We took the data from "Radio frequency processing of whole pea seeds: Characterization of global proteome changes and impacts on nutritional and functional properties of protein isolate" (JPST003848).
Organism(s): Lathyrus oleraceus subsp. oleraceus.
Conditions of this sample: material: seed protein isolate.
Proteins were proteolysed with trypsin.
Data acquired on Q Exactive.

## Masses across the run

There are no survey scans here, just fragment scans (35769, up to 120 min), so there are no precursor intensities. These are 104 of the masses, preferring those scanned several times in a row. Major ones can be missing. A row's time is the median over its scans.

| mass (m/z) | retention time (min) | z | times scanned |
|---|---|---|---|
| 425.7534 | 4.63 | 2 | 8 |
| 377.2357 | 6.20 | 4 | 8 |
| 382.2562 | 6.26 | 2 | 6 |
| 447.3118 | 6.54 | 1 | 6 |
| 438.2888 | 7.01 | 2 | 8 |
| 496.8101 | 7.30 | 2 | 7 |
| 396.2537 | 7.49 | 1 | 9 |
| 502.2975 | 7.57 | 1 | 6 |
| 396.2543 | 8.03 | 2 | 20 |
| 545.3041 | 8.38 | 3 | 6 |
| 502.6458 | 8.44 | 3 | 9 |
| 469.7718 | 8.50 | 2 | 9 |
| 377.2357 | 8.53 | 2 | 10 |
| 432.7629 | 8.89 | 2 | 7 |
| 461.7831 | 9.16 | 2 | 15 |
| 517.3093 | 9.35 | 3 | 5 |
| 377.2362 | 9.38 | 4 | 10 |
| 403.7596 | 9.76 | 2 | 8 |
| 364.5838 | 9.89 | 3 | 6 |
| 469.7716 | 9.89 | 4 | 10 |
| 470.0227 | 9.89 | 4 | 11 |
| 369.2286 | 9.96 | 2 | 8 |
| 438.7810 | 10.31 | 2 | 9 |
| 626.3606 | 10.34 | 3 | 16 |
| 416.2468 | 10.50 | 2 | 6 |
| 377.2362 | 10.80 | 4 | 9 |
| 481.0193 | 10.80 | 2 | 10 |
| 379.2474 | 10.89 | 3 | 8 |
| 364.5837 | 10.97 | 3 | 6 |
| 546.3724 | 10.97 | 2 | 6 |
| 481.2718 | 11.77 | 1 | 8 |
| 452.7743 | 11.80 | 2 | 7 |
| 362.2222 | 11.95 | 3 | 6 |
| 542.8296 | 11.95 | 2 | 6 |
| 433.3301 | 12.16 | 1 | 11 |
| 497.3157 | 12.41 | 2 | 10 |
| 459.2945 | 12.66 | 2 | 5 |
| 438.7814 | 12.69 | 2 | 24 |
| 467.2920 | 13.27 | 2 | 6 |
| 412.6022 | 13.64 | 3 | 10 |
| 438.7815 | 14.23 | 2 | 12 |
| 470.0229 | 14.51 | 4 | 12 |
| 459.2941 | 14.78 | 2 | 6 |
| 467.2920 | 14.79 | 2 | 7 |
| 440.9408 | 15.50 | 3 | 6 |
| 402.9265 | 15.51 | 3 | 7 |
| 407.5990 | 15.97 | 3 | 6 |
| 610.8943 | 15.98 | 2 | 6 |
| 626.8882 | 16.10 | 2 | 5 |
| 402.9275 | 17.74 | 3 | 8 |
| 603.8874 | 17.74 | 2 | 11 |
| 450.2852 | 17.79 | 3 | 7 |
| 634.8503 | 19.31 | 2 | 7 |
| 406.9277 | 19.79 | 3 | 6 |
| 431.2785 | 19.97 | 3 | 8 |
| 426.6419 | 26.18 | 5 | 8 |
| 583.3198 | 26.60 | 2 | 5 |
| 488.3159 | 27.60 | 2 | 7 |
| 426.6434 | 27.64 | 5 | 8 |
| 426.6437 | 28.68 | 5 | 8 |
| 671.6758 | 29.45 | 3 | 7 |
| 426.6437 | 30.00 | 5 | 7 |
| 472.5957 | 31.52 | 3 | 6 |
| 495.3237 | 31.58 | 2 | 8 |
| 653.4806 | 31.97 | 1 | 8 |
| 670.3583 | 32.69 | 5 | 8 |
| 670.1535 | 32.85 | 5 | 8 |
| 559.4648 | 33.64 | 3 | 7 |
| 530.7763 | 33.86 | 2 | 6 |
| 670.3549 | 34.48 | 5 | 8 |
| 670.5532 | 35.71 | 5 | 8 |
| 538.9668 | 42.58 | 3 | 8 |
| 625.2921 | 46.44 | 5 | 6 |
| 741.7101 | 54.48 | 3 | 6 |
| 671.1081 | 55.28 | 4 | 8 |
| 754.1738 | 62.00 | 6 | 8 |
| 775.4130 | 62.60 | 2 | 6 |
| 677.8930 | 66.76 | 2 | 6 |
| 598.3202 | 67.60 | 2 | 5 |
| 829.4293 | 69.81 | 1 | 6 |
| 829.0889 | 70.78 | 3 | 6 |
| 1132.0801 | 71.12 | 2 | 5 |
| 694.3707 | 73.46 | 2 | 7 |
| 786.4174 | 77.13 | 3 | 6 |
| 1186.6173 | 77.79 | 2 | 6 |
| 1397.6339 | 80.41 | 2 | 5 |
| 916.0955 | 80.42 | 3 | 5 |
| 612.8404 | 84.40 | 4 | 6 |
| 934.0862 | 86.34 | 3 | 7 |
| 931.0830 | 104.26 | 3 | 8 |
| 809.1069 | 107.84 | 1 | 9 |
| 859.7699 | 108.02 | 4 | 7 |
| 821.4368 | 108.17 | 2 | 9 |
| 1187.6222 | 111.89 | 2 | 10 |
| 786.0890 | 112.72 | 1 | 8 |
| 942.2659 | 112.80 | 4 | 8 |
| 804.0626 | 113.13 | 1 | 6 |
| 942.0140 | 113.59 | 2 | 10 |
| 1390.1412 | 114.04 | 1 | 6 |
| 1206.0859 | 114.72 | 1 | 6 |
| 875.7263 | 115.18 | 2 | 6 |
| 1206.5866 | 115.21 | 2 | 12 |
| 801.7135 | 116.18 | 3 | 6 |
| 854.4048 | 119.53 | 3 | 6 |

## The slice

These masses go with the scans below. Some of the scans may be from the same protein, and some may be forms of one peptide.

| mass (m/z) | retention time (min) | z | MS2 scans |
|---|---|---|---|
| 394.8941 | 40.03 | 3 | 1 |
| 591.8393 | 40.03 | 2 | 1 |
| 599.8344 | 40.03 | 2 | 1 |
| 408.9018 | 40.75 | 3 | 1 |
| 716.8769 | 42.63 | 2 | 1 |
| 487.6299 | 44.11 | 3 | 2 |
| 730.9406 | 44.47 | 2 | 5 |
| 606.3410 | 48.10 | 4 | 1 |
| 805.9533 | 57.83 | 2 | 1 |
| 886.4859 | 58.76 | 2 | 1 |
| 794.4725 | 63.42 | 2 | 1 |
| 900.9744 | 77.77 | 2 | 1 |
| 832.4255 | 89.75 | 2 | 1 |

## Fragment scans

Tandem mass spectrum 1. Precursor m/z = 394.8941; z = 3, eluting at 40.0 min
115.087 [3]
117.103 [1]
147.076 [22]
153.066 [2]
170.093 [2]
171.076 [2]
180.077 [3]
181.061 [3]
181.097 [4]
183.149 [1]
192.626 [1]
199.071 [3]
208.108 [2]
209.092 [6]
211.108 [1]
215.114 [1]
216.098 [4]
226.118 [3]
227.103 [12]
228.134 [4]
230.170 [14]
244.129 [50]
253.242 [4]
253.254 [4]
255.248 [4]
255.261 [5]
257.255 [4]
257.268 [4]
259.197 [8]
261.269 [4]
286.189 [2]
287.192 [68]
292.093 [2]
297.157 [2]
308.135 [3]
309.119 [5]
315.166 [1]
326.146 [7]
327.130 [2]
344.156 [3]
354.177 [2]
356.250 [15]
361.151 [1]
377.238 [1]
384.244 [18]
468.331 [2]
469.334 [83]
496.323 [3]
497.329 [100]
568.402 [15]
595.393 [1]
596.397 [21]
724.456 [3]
Explained peaks: {"y1 +Q": 147.076, "y2 +P": 244.129, "b1 +(+229.16)-G": 287.192, "b2 +P": 384.244, "b3 +L": 497.329, "b4 +V": 596.397, "b5 +Q": 724.456, "y2-H2O": 226.118, "y2-NH3": 227.103, "y3-H2O": 354.177, "a1": 259.197, "a2": 356.250, "a3": 469.334, "a4": 568.402, "int. QS": 216.098, "int. VQ": 228.134, "int. VQS-H2O": 297.157, "int. VQS": 315.166, "int. QSQ-H2O": 326.146, "int. QSQ": 344.156, "tag ion": 230.170}
Interpretation: (+229.16)-GPLVQSQPQ
Conf.: confident
Source protein: Cupin type-1 domain-containing protein (KIW84_061704, A0A9D4W4Y0)

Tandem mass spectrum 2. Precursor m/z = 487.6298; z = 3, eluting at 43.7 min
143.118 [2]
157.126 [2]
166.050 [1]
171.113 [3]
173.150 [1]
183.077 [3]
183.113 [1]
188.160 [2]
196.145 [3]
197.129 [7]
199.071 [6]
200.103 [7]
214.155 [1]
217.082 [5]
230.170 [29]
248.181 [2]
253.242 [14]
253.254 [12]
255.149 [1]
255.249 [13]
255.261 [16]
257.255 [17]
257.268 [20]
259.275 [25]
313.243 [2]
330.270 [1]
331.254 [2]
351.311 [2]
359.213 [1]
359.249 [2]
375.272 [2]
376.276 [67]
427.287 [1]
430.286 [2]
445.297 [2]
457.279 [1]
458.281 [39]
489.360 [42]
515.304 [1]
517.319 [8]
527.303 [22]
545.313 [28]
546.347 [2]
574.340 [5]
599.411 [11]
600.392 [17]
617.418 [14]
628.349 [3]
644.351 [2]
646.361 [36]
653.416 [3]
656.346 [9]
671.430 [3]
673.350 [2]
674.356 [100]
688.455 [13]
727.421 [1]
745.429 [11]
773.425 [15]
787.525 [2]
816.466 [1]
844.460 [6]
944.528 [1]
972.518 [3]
Explained peaks: {"y1 +K(+229.16)": 376.276, "y2 +I": 489.360, "y3 +Q": 617.418, "y4 +A": 688.455, "y5 +V": 787.525, "b1 +(+229.16)-K(+100.02)": 458.281, "b2 +S": 545.313, "b3 +E": 674.356, "b4 +V": 773.425, "b5 +A": 844.460, "b6 +Q": 972.518, "y1-NH3": 359.249, "y3-H2O": 599.411, "y3-NH3": 600.392, "y4-NH3": 671.430, "b2-H2O": 527.303, "b3-H2O": 656.346, "a1": 430.286, "a2": 517.319, "a3": 646.361, "a4": 745.429, "a5": 816.466, "a6": 944.528, "int. VA-CO": 143.118, "int. VA": 171.113, "int. SE-H2O": 199.071, "int. AQ": 200.103, "int. SE": 217.082, "tag ion": 230.170}
Interpretation: (+229.16)-K(+100.02)SEVAQIK(+229.16)
Conf.: probable
Source protein: Cupin type-1 domain-containing protein (KIW84_061704, A0A9D4W4Y0)

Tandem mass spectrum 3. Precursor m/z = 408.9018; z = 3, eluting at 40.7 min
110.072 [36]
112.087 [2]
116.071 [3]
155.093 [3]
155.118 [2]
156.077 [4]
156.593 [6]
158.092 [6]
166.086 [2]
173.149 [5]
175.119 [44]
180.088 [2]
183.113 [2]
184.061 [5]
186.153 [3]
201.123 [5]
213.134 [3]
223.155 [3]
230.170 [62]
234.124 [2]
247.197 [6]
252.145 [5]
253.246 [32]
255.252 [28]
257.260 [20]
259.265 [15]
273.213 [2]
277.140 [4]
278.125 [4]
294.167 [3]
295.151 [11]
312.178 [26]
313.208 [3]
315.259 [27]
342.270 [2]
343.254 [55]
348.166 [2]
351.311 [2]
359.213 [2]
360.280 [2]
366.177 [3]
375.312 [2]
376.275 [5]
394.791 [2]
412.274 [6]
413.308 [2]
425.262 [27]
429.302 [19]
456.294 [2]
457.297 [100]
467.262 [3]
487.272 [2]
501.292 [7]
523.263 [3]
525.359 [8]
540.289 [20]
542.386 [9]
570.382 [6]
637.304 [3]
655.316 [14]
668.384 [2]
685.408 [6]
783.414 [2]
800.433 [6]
Explained peaks: {"y1 +R": 175.119, "y2 +H": 312.178, "y2 2+": 156.593, "y3 +L": 425.262, "y3 2+": 213.134, "y4 +D": 540.289, "y5 +D": 655.316, "b1 +(+229.16)-L": 343.254, "b2 +N": 457.297, "b3 +I": 570.382, "b4 +D": 685.408, "b5 +D": 800.433, "y1-NH3": 158.092, "y2-H2O": 294.167, "y2-NH3": 295.151, "y4-NH3": 523.263, "y5-H2O": 637.304, "b4-NH3": 668.384, "b5-NH3": 783.414, "a1": 315.259, "a2": 429.302, "a3": 542.386, "int. DLH": 366.177, "immonium H": 110.072, "immonium R-NH3": 112.087, "tag ion": 230.170}
Interpretation: (+229.16)-LNIDDLHR
Conf.: confident
Source protein: Eukaryotic translation initiation factor isoform 4G-1 (KIW84_040287, A0A9D4X4U4)

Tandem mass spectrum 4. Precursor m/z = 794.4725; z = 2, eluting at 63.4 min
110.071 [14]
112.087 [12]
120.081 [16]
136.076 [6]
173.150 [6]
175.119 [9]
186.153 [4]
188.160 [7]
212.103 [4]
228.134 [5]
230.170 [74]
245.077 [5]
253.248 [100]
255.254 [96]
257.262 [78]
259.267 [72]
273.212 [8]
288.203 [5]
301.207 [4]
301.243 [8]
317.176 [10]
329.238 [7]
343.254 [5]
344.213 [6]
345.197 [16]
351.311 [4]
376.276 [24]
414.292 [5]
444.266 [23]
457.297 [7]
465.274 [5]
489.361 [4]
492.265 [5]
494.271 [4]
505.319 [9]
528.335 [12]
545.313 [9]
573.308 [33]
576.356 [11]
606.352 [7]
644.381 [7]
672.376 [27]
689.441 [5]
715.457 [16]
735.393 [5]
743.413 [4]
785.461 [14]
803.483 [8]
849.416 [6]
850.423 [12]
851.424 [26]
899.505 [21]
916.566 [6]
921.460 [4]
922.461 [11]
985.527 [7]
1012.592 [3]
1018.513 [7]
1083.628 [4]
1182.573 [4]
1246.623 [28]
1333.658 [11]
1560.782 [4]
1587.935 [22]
Explained peaks: {"y1 +K(+229.16)": 376.276, "y2 +E": 505.319, "y3 +A": 576.356, "y4 +I": 689.441, "y5 +N": 803.483, "y6 +I": 916.566, "b1 +(+229.16)-V": 329.238, "b2 +D": 444.266, "b3 +E": 573.308, "b4 +V": 672.376, "b5 +I": 785.461, "b6 +N": 899.505, "b7 +I": 1012.592, "b8 +A": 1083.628, "a1": 301.243, "a3": 545.313, "a4": 644.381, "parent": 1587.935, "tag ion": 230.170}
Interpretation: (+229.16)-VDEVINIAEK(+229.16)
Conf.: confident
Source protein: Heat shock 70 kDa protein 17 (KIW84_053146, A0A9D4WS67)

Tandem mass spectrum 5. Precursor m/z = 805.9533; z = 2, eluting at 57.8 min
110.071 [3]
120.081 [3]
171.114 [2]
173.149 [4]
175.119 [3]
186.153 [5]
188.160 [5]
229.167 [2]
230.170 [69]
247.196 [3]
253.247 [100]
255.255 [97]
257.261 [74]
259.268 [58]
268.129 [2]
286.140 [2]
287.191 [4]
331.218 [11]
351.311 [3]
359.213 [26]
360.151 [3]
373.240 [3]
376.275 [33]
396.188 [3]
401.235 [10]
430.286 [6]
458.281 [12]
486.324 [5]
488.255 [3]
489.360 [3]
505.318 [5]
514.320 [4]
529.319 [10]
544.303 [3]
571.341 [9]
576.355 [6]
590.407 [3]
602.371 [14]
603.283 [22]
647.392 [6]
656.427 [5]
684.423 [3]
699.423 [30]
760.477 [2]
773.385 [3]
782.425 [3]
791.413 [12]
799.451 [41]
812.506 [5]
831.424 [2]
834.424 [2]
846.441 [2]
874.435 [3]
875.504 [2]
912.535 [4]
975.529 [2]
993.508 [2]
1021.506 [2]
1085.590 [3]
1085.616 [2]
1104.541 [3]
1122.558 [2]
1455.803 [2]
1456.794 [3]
Explained peaks: {"y1 +K(+229.16)": 376.275, "y2 +I": 489.360, "y3 +T": 590.407, "b1 +(+229.16)-E": 359.213, "b2 +E": 488.255, "b3 +D": 603.283, "b5 +IG": 773.385, "b6 +T": 874.435, "b7 +F": 1021.506, "b8 +T": 1122.558, "b8-H2O": 1104.541, "a1": 331.218, "a6": 846.441, "a7": 993.508, "immonium F": 120.081, "tag ion": 230.170}
Interpretation: (+229.16)-EEDIGTFTIK(+229.16)
Conf.: probable
Source protein: Phenylcoumaran benzylic ether reductase Betv6 (KIW84_024590, A0A9D5BCX8)
Another precursor seems to contribute: (+229.16)-GNLGIDLPPEK(+229.16)/2 at m/z 805.98, with b2 401.235, y2 505.318, b3 514.320, b4 571.341, y3 602.371, b5 684.423, y4 699.423, b6 799.451, y5 812.506, b7 912.535

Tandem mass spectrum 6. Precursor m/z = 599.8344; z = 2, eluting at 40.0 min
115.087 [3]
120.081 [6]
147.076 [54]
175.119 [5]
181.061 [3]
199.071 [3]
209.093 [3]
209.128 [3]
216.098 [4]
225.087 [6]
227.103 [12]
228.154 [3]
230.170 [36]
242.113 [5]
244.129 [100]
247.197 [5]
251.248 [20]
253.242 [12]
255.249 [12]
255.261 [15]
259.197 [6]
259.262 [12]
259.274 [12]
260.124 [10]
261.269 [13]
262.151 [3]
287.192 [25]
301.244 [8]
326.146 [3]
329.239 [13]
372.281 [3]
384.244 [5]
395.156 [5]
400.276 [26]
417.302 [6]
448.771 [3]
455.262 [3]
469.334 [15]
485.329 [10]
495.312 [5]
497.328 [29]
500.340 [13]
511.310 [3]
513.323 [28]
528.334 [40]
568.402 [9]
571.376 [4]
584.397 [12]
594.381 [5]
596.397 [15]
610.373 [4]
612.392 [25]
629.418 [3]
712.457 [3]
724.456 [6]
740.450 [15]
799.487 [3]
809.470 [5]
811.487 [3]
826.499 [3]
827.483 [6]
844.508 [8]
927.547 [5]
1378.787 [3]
Explained peaks: {"y1 +Q": 147.076, "y2 +P": 244.129, "b1 +(+229.16)-G": 287.192, "b3 +P(+15.99)L": 513.323, "b4 +V": 612.392, "b5 +Q": 740.450, "b6 +S": 827.483, "y2-NH3": 227.103, "b3-H2O": 495.312, "b4-H2O": 594.381, "b6-H2O": 809.470, "a1": 259.197, "a3": 485.329, "a4": 584.397, "a5": 712.457, "a6": 799.487, "tag ion": 230.170}
Interpretation: (+229.16)-GP(+15.99)LVQSQPQ
Conf.: unlikely
Source protein: Cupin type-1 domain-containing protein (KIW84_061704, A0A9D4W4Y0), if the peptide is right

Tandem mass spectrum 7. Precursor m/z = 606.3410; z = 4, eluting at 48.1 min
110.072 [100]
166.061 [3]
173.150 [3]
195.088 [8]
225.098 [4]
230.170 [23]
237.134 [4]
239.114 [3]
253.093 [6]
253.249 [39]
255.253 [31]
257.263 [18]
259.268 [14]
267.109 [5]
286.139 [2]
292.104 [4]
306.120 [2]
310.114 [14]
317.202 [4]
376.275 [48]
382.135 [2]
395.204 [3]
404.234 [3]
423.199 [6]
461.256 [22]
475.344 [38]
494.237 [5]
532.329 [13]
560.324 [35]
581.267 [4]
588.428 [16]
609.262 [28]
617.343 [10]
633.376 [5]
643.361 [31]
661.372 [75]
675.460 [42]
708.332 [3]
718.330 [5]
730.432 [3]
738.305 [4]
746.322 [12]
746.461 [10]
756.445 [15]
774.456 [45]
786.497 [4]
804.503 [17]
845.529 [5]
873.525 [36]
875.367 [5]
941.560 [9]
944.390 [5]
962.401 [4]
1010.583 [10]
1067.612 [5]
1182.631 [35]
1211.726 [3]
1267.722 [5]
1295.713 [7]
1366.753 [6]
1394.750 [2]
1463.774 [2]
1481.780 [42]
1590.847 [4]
Explained peaks: {"y1 +K(+229.16)": 376.275, "y2 +V": 475.344, "y3 +L": 588.428, "y4 +S": 675.460, "y5 +E": 804.503, "y6 +H": 941.560, "b1 +(+229.16)-S": 317.202, "b2 +S": 404.234, "b3 +G": 461.256, "b4 +V": 560.324, "b5 +T": 661.372, "b6 +L": 774.456, "b7 +V": 873.525, "b8 +H": 1010.583, "b9 +G": 1067.612, "b10 +D": 1182.631, "b11 +L": 1295.713, "b12 +A": 1366.753, "b13 +D": 1481.780, "y5-H2O": 786.497, "y11-H2O": 1394.750, "b5-H2O": 643.361, "b6-H2O": 756.445, "b13-H2O": 1463.774, "a4": 532.329, "a5": 633.376, "a6": 746.461, "a7": 845.529, "a11": 1267.722, "int. HG": 195.088, "int. DH-CO": 225.098, "int. VH": 237.134, "int. HE-CO": 239.114, "int. DH": 253.093, "int. HE": 267.109, "int. GDL": 286.139, "int. HGD": 310.114, "int. DHE": 382.135, "int. HGDL": 423.199, "immonium H": 110.072, "tag ion": 230.170}
Interpretation: (+229.16)-SSGVTLVHGDLADHESLVK(+229.16)
Conf.: confident
Source protein: Phenylcoumaran benzylic ether reductase Betv6 (KIW84_024590, A0A9D5BCX8)

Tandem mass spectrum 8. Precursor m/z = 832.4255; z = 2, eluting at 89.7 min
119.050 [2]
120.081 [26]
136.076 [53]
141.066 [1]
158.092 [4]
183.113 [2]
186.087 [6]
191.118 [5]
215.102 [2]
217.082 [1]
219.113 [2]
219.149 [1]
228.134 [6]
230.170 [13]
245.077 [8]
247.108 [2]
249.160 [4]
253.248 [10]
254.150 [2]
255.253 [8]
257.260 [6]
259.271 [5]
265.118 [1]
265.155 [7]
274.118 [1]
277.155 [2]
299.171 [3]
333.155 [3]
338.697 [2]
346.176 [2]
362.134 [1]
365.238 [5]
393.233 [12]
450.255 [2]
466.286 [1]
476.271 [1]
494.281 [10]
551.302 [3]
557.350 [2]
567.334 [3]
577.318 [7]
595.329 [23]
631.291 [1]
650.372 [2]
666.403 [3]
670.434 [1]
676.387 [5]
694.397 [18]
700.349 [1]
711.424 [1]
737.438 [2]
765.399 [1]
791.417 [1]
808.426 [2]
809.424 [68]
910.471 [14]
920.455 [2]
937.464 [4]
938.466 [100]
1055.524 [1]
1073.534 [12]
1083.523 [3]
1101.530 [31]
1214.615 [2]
Explained peaks: {"y2 +FV": 265.155, "b1 +(+229.16)-Y": 393.233, "b2 +T": 494.281, "b3 +T": 595.329, "b4 +V": 694.397, "b5 +D": 809.424, "b6 +E": 938.466, "b7 +Y": 1101.530, "b8 +L": 1214.615, "b2-H2O": 476.271, "b3-H2O": 577.318, "b4-H2O": 676.387, "b5-H2O": 791.417, "b6-H2O": 920.455, "b7-H2O": 1083.523, "a1": 365.238, "a2": 466.286, "a3": 567.334, "a4": 666.403, "a6": 910.471, "a7": 1073.534, "int. NA-CO": 158.092, "int. NA": 186.087, "int. AF-CO": 191.118, "int. VD": 215.102, "int. DE-CO": 217.082, "int. AF": 219.113, "int. LN": 228.134, "int. DE": 245.077, "int. YL-CO": 249.160, "int. YL": 277.155, "int. LNA": 299.171, "int. NAF": 333.155, "immonium F": 120.081, "immonium Y": 136.076, "tag ion": 230.170}
Interpretation: (+229.16)-YTTVDEYLNAFV
Conf.: confident
Source protein: Phenylcoumaran benzylic ether reductase Betv6 (KIW84_024590, A0A9D5BCX8)

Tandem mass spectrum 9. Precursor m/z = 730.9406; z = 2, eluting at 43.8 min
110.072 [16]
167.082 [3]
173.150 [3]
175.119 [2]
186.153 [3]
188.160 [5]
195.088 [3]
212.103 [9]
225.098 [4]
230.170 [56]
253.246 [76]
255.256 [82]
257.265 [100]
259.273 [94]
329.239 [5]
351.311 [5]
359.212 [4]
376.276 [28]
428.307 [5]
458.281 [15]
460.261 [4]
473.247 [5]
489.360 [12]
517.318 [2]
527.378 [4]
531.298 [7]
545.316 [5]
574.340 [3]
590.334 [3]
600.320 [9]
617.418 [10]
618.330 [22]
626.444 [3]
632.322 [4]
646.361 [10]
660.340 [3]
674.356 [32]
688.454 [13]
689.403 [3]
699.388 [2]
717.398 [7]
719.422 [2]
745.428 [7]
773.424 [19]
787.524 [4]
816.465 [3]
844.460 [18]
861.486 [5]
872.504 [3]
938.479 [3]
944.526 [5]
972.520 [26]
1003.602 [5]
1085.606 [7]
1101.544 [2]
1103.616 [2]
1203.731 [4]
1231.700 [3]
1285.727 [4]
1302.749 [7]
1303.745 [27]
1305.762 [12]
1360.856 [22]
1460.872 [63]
Same neutral mass as scan 2, at another charge and at about the same time. The peaks in common include that scan's b4, b5, b6, y1, y2, y3, y4 and y5.
Explained peaks: {"y1 +K(+229.16)": 376.276, "y2 +I": 489.360, "y3 +Q": 617.418, "y4 +A": 688.454, "y5 +V": 787.524, "y7 +SE": 1003.602, "b1 +(+229.16)-K(+100.02)": 458.281, "b2 +S": 545.316, "b3 +E": 674.356, "b4 +V": 773.424, "b5 +A": 844.460, "b6 +Q": 972.520, "b7 +I": 1085.606, "a2": 517.318, "a3": 646.361, "a4": 745.428, "a5": 816.465, "a6": 944.526, "parent": 1460.872, "tag ion": 230.170}
Interpretation: (+229.16)-K(+100.02)SEVAQIK(+229.16)
Conf.: probable
Source protein: Cupin type-1 domain-containing protein (KIW84_061704, A0A9D4W4Y0)

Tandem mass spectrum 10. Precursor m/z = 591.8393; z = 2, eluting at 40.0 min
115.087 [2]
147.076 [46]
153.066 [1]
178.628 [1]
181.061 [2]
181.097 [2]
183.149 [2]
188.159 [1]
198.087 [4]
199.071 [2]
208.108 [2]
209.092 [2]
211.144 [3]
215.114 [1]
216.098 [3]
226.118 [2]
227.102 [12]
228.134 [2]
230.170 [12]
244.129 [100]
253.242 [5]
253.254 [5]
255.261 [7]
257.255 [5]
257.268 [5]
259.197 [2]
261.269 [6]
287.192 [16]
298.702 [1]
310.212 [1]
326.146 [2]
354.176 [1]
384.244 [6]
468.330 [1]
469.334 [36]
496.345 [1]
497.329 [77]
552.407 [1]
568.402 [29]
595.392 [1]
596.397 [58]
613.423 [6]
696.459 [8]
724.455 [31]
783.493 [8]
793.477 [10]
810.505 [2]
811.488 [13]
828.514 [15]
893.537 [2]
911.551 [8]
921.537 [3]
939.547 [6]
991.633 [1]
Same neutral mass as scan 1, in a different charge state and at about the same time. Shared peaks include scan 1's b1, b2, b3, b4, b5, y1 and y2.
Explained peaks: {"y1 +Q": 147.076, "y2 +P": 244.129, "b1 +(+229.16)-G": 287.192, "b2 +P": 384.244, "b3 +L": 497.329, "b4 +V": 596.397, "b5 +Q": 724.455, "b6 +S": 811.488, "b7 +Q": 939.547, "y2-H2O": 226.118, "y2-NH3": 227.102, "y3-H2O": 354.176, "b6-H2O": 793.477, "b7-H2O": 921.537, "a1": 259.197, "a3": 469.334, "a4": 568.402, "a5": 696.459, "a6": 783.493, "a7": 911.551, "int. PL-CO": 183.149, "int. QS-H2O": 198.087, "int. PL": 211.144, "int. QS": 216.098, "int. VQ": 228.134, "int. PLV": 310.212, "tag ion": 230.170}
Interpretation: (+229.16)-GPLVQSQPQ
Conf.: confident
Source protein: Cupin type-1 domain-containing protein (KIW84_061704, A0A9D4W4Y0)

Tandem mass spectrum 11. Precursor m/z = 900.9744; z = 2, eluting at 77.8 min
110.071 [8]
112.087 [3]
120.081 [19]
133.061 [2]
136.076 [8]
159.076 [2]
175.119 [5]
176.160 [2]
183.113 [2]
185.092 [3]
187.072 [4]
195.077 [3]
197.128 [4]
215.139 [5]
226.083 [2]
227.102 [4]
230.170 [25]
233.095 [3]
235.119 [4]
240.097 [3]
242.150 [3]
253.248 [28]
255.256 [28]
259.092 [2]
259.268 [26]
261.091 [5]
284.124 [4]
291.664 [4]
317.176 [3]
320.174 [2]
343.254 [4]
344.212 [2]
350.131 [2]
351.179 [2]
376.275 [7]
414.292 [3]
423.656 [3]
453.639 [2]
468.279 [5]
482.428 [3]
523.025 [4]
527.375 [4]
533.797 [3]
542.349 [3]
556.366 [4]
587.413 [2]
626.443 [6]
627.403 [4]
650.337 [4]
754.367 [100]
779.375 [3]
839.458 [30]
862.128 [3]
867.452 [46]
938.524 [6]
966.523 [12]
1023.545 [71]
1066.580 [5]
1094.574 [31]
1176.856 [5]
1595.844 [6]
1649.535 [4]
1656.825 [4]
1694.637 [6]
Explained peaks: {"b2 +(+229.16)-TH": 468.279, "b5 +NGD": 754.367, "b6 +I": 867.452, "b7 +V": 966.523, "b8 +G": 1023.545, "b9 +A": 1094.574, "a6": 839.458, "a7": 938.524, "a9": 1066.580, "int. LT-H2O": 197.128, "int. LT": 215.139, "int. ME-CO": 233.095, "int. GAI": 242.150, "int. ME": 261.091, "immonium H": 110.071, "tag ion": 230.170}
Interpretation: (+229.16)-THNGDIVGAIMELTT
Conf.: probable
Source protein: NAC-A/B domain-containing protein (KIW84_052230, A0A9D5AEM8)

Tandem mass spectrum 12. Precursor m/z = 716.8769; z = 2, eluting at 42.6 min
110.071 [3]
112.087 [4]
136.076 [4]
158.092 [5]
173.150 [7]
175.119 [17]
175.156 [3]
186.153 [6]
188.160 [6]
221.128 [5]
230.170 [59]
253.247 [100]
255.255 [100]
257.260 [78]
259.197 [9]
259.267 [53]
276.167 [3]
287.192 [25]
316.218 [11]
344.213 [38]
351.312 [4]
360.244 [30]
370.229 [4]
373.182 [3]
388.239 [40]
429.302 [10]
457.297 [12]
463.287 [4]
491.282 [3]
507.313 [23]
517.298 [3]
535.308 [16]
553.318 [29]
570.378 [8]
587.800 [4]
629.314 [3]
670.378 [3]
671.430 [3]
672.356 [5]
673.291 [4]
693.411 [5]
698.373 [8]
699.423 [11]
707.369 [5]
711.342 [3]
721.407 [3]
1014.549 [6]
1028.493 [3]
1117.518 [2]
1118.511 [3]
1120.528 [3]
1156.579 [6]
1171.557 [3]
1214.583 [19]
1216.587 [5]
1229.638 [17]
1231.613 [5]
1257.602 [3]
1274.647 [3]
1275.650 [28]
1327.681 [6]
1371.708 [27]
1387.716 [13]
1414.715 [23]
Explained peaks: no assignments
Interpretation: none found

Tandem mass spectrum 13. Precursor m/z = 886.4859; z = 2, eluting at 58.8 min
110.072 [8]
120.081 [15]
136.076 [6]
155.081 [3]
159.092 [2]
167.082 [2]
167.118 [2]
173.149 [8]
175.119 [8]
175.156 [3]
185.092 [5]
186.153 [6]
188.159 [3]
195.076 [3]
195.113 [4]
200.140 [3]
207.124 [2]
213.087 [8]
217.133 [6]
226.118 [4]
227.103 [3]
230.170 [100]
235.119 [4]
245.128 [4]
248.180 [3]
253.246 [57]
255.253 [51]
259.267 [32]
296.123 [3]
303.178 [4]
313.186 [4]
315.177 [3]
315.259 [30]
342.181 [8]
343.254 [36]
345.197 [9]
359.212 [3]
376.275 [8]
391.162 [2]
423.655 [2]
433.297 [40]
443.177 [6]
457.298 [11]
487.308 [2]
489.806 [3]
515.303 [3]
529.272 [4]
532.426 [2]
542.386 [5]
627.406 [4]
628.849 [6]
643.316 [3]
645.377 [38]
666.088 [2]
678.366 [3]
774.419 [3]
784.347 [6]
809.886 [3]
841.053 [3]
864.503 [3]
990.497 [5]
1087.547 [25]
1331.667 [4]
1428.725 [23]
Explained peaks: {"y1 +K(+229.16)": 376.275, "y2 +G": 433.297, "y4 +PD": 645.377, "y5 +E": 774.419, "y7 +SE": 990.497, "y8 +P": 1087.547, "y10 +PF": 1331.667, "y11 +P": 1428.725, "b1 +(+229.16)-L": 343.254, "a1": 315.259, "int. PPF": 342.181, "int. PSEE": 443.177, "immonium F": 120.081, "tag ion": 230.170}
Interpretation: (+229.16)-LPPFPSEEPDGK(+229.16) as its M+1 isotope
Conf.: confident
Source protein: Eukaryotic translation initiation factor isoform 4G-1 (KIW84_040287, A0A9D4X4U4)

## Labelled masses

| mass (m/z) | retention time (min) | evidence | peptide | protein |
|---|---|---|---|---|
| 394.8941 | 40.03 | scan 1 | (+229.16)-GPLVQSQPQ | Cupin type-1 domain-containing protein (A0A9D4W4Y0) |
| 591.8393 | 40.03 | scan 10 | (+229.16)-GPLVQSQPQ | Cupin type-1 domain-containing protein (A0A9D4W4Y0) |
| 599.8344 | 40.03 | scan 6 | (+229.16)-GP(+15.99)LVQSQPQ (only a guess) | Cupin type-1 domain-containing protein (A0A9D4W4Y0), if the peptide is right |
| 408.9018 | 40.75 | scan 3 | (+229.16)-LNIDDLHR | Eukaryotic translation initiation factor isoform 4G-1 (A0A9D4X4U4) |
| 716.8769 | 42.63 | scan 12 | unknown | - |
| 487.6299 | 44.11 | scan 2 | (+229.16)-K(+100.02)SEVAQIK(+229.16) | Cupin type-1 domain-containing protein (A0A9D4W4Y0) |
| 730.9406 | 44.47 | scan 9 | (+229.16)-K(+100.02)SEVAQIK(+229.16) | Cupin type-1 domain-containing protein (A0A9D4W4Y0) |
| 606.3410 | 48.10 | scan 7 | (+229.16)-SSGVTLVHGDLADHESLVK(+229.16) | Phenylcoumaran benzylic ether reductase Betv6 (A0A9D5BCX8) |
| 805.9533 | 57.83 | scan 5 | (+229.16)-EEDIGTFTIK(+229.16) | Phenylcoumaran benzylic ether reductase Betv6 (A0A9D5BCX8) |
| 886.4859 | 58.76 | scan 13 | (+229.16)-LPPFPSEEPDGK(+229.16) as its M+1 isotope | Eukaryotic translation initiation factor isoform 4G-1 (A0A9D4X4U4) |
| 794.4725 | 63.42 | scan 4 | (+229.16)-VDEVINIAEK(+229.16) | Heat shock 70 kDa protein 17 (A0A9D4WS67) |
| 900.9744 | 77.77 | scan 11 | (+229.16)-THNGDIVGAIMELTT | NAC-A/B domain-containing protein (A0A9D5AEM8) |
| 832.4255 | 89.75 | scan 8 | (+229.16)-YTTVDEYLNAFV | Phenylcoumaran benzylic ether reductase Betv6 (A0A9D5BCX8) |

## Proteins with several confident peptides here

- Scans 1, 2, 9 and 10: 2 peptides of Cupin type-1 domain-containing protein (KIW84_061704, A0A9D4W4Y0). These scans cover residues 551-558 and 564-572 of its 572 residues. Scan 6 may belong here too.
- Scans 3 and 13: 2 peptides of Eukaryotic translation initiation factor isoform 4G-1 (KIW84_040287, A0A9D4X4U4). These scans cover residues 267-278 and 603-610 of its 772 residues.
- Scans 5, 7 and 8: 3 peptides of Phenylcoumaran benzylic ether reductase Betv6 (KIW84_024590, A0A9D5BCX8). These scans cover residues 54-72, 191-200 and 297-308 of its 308 residues.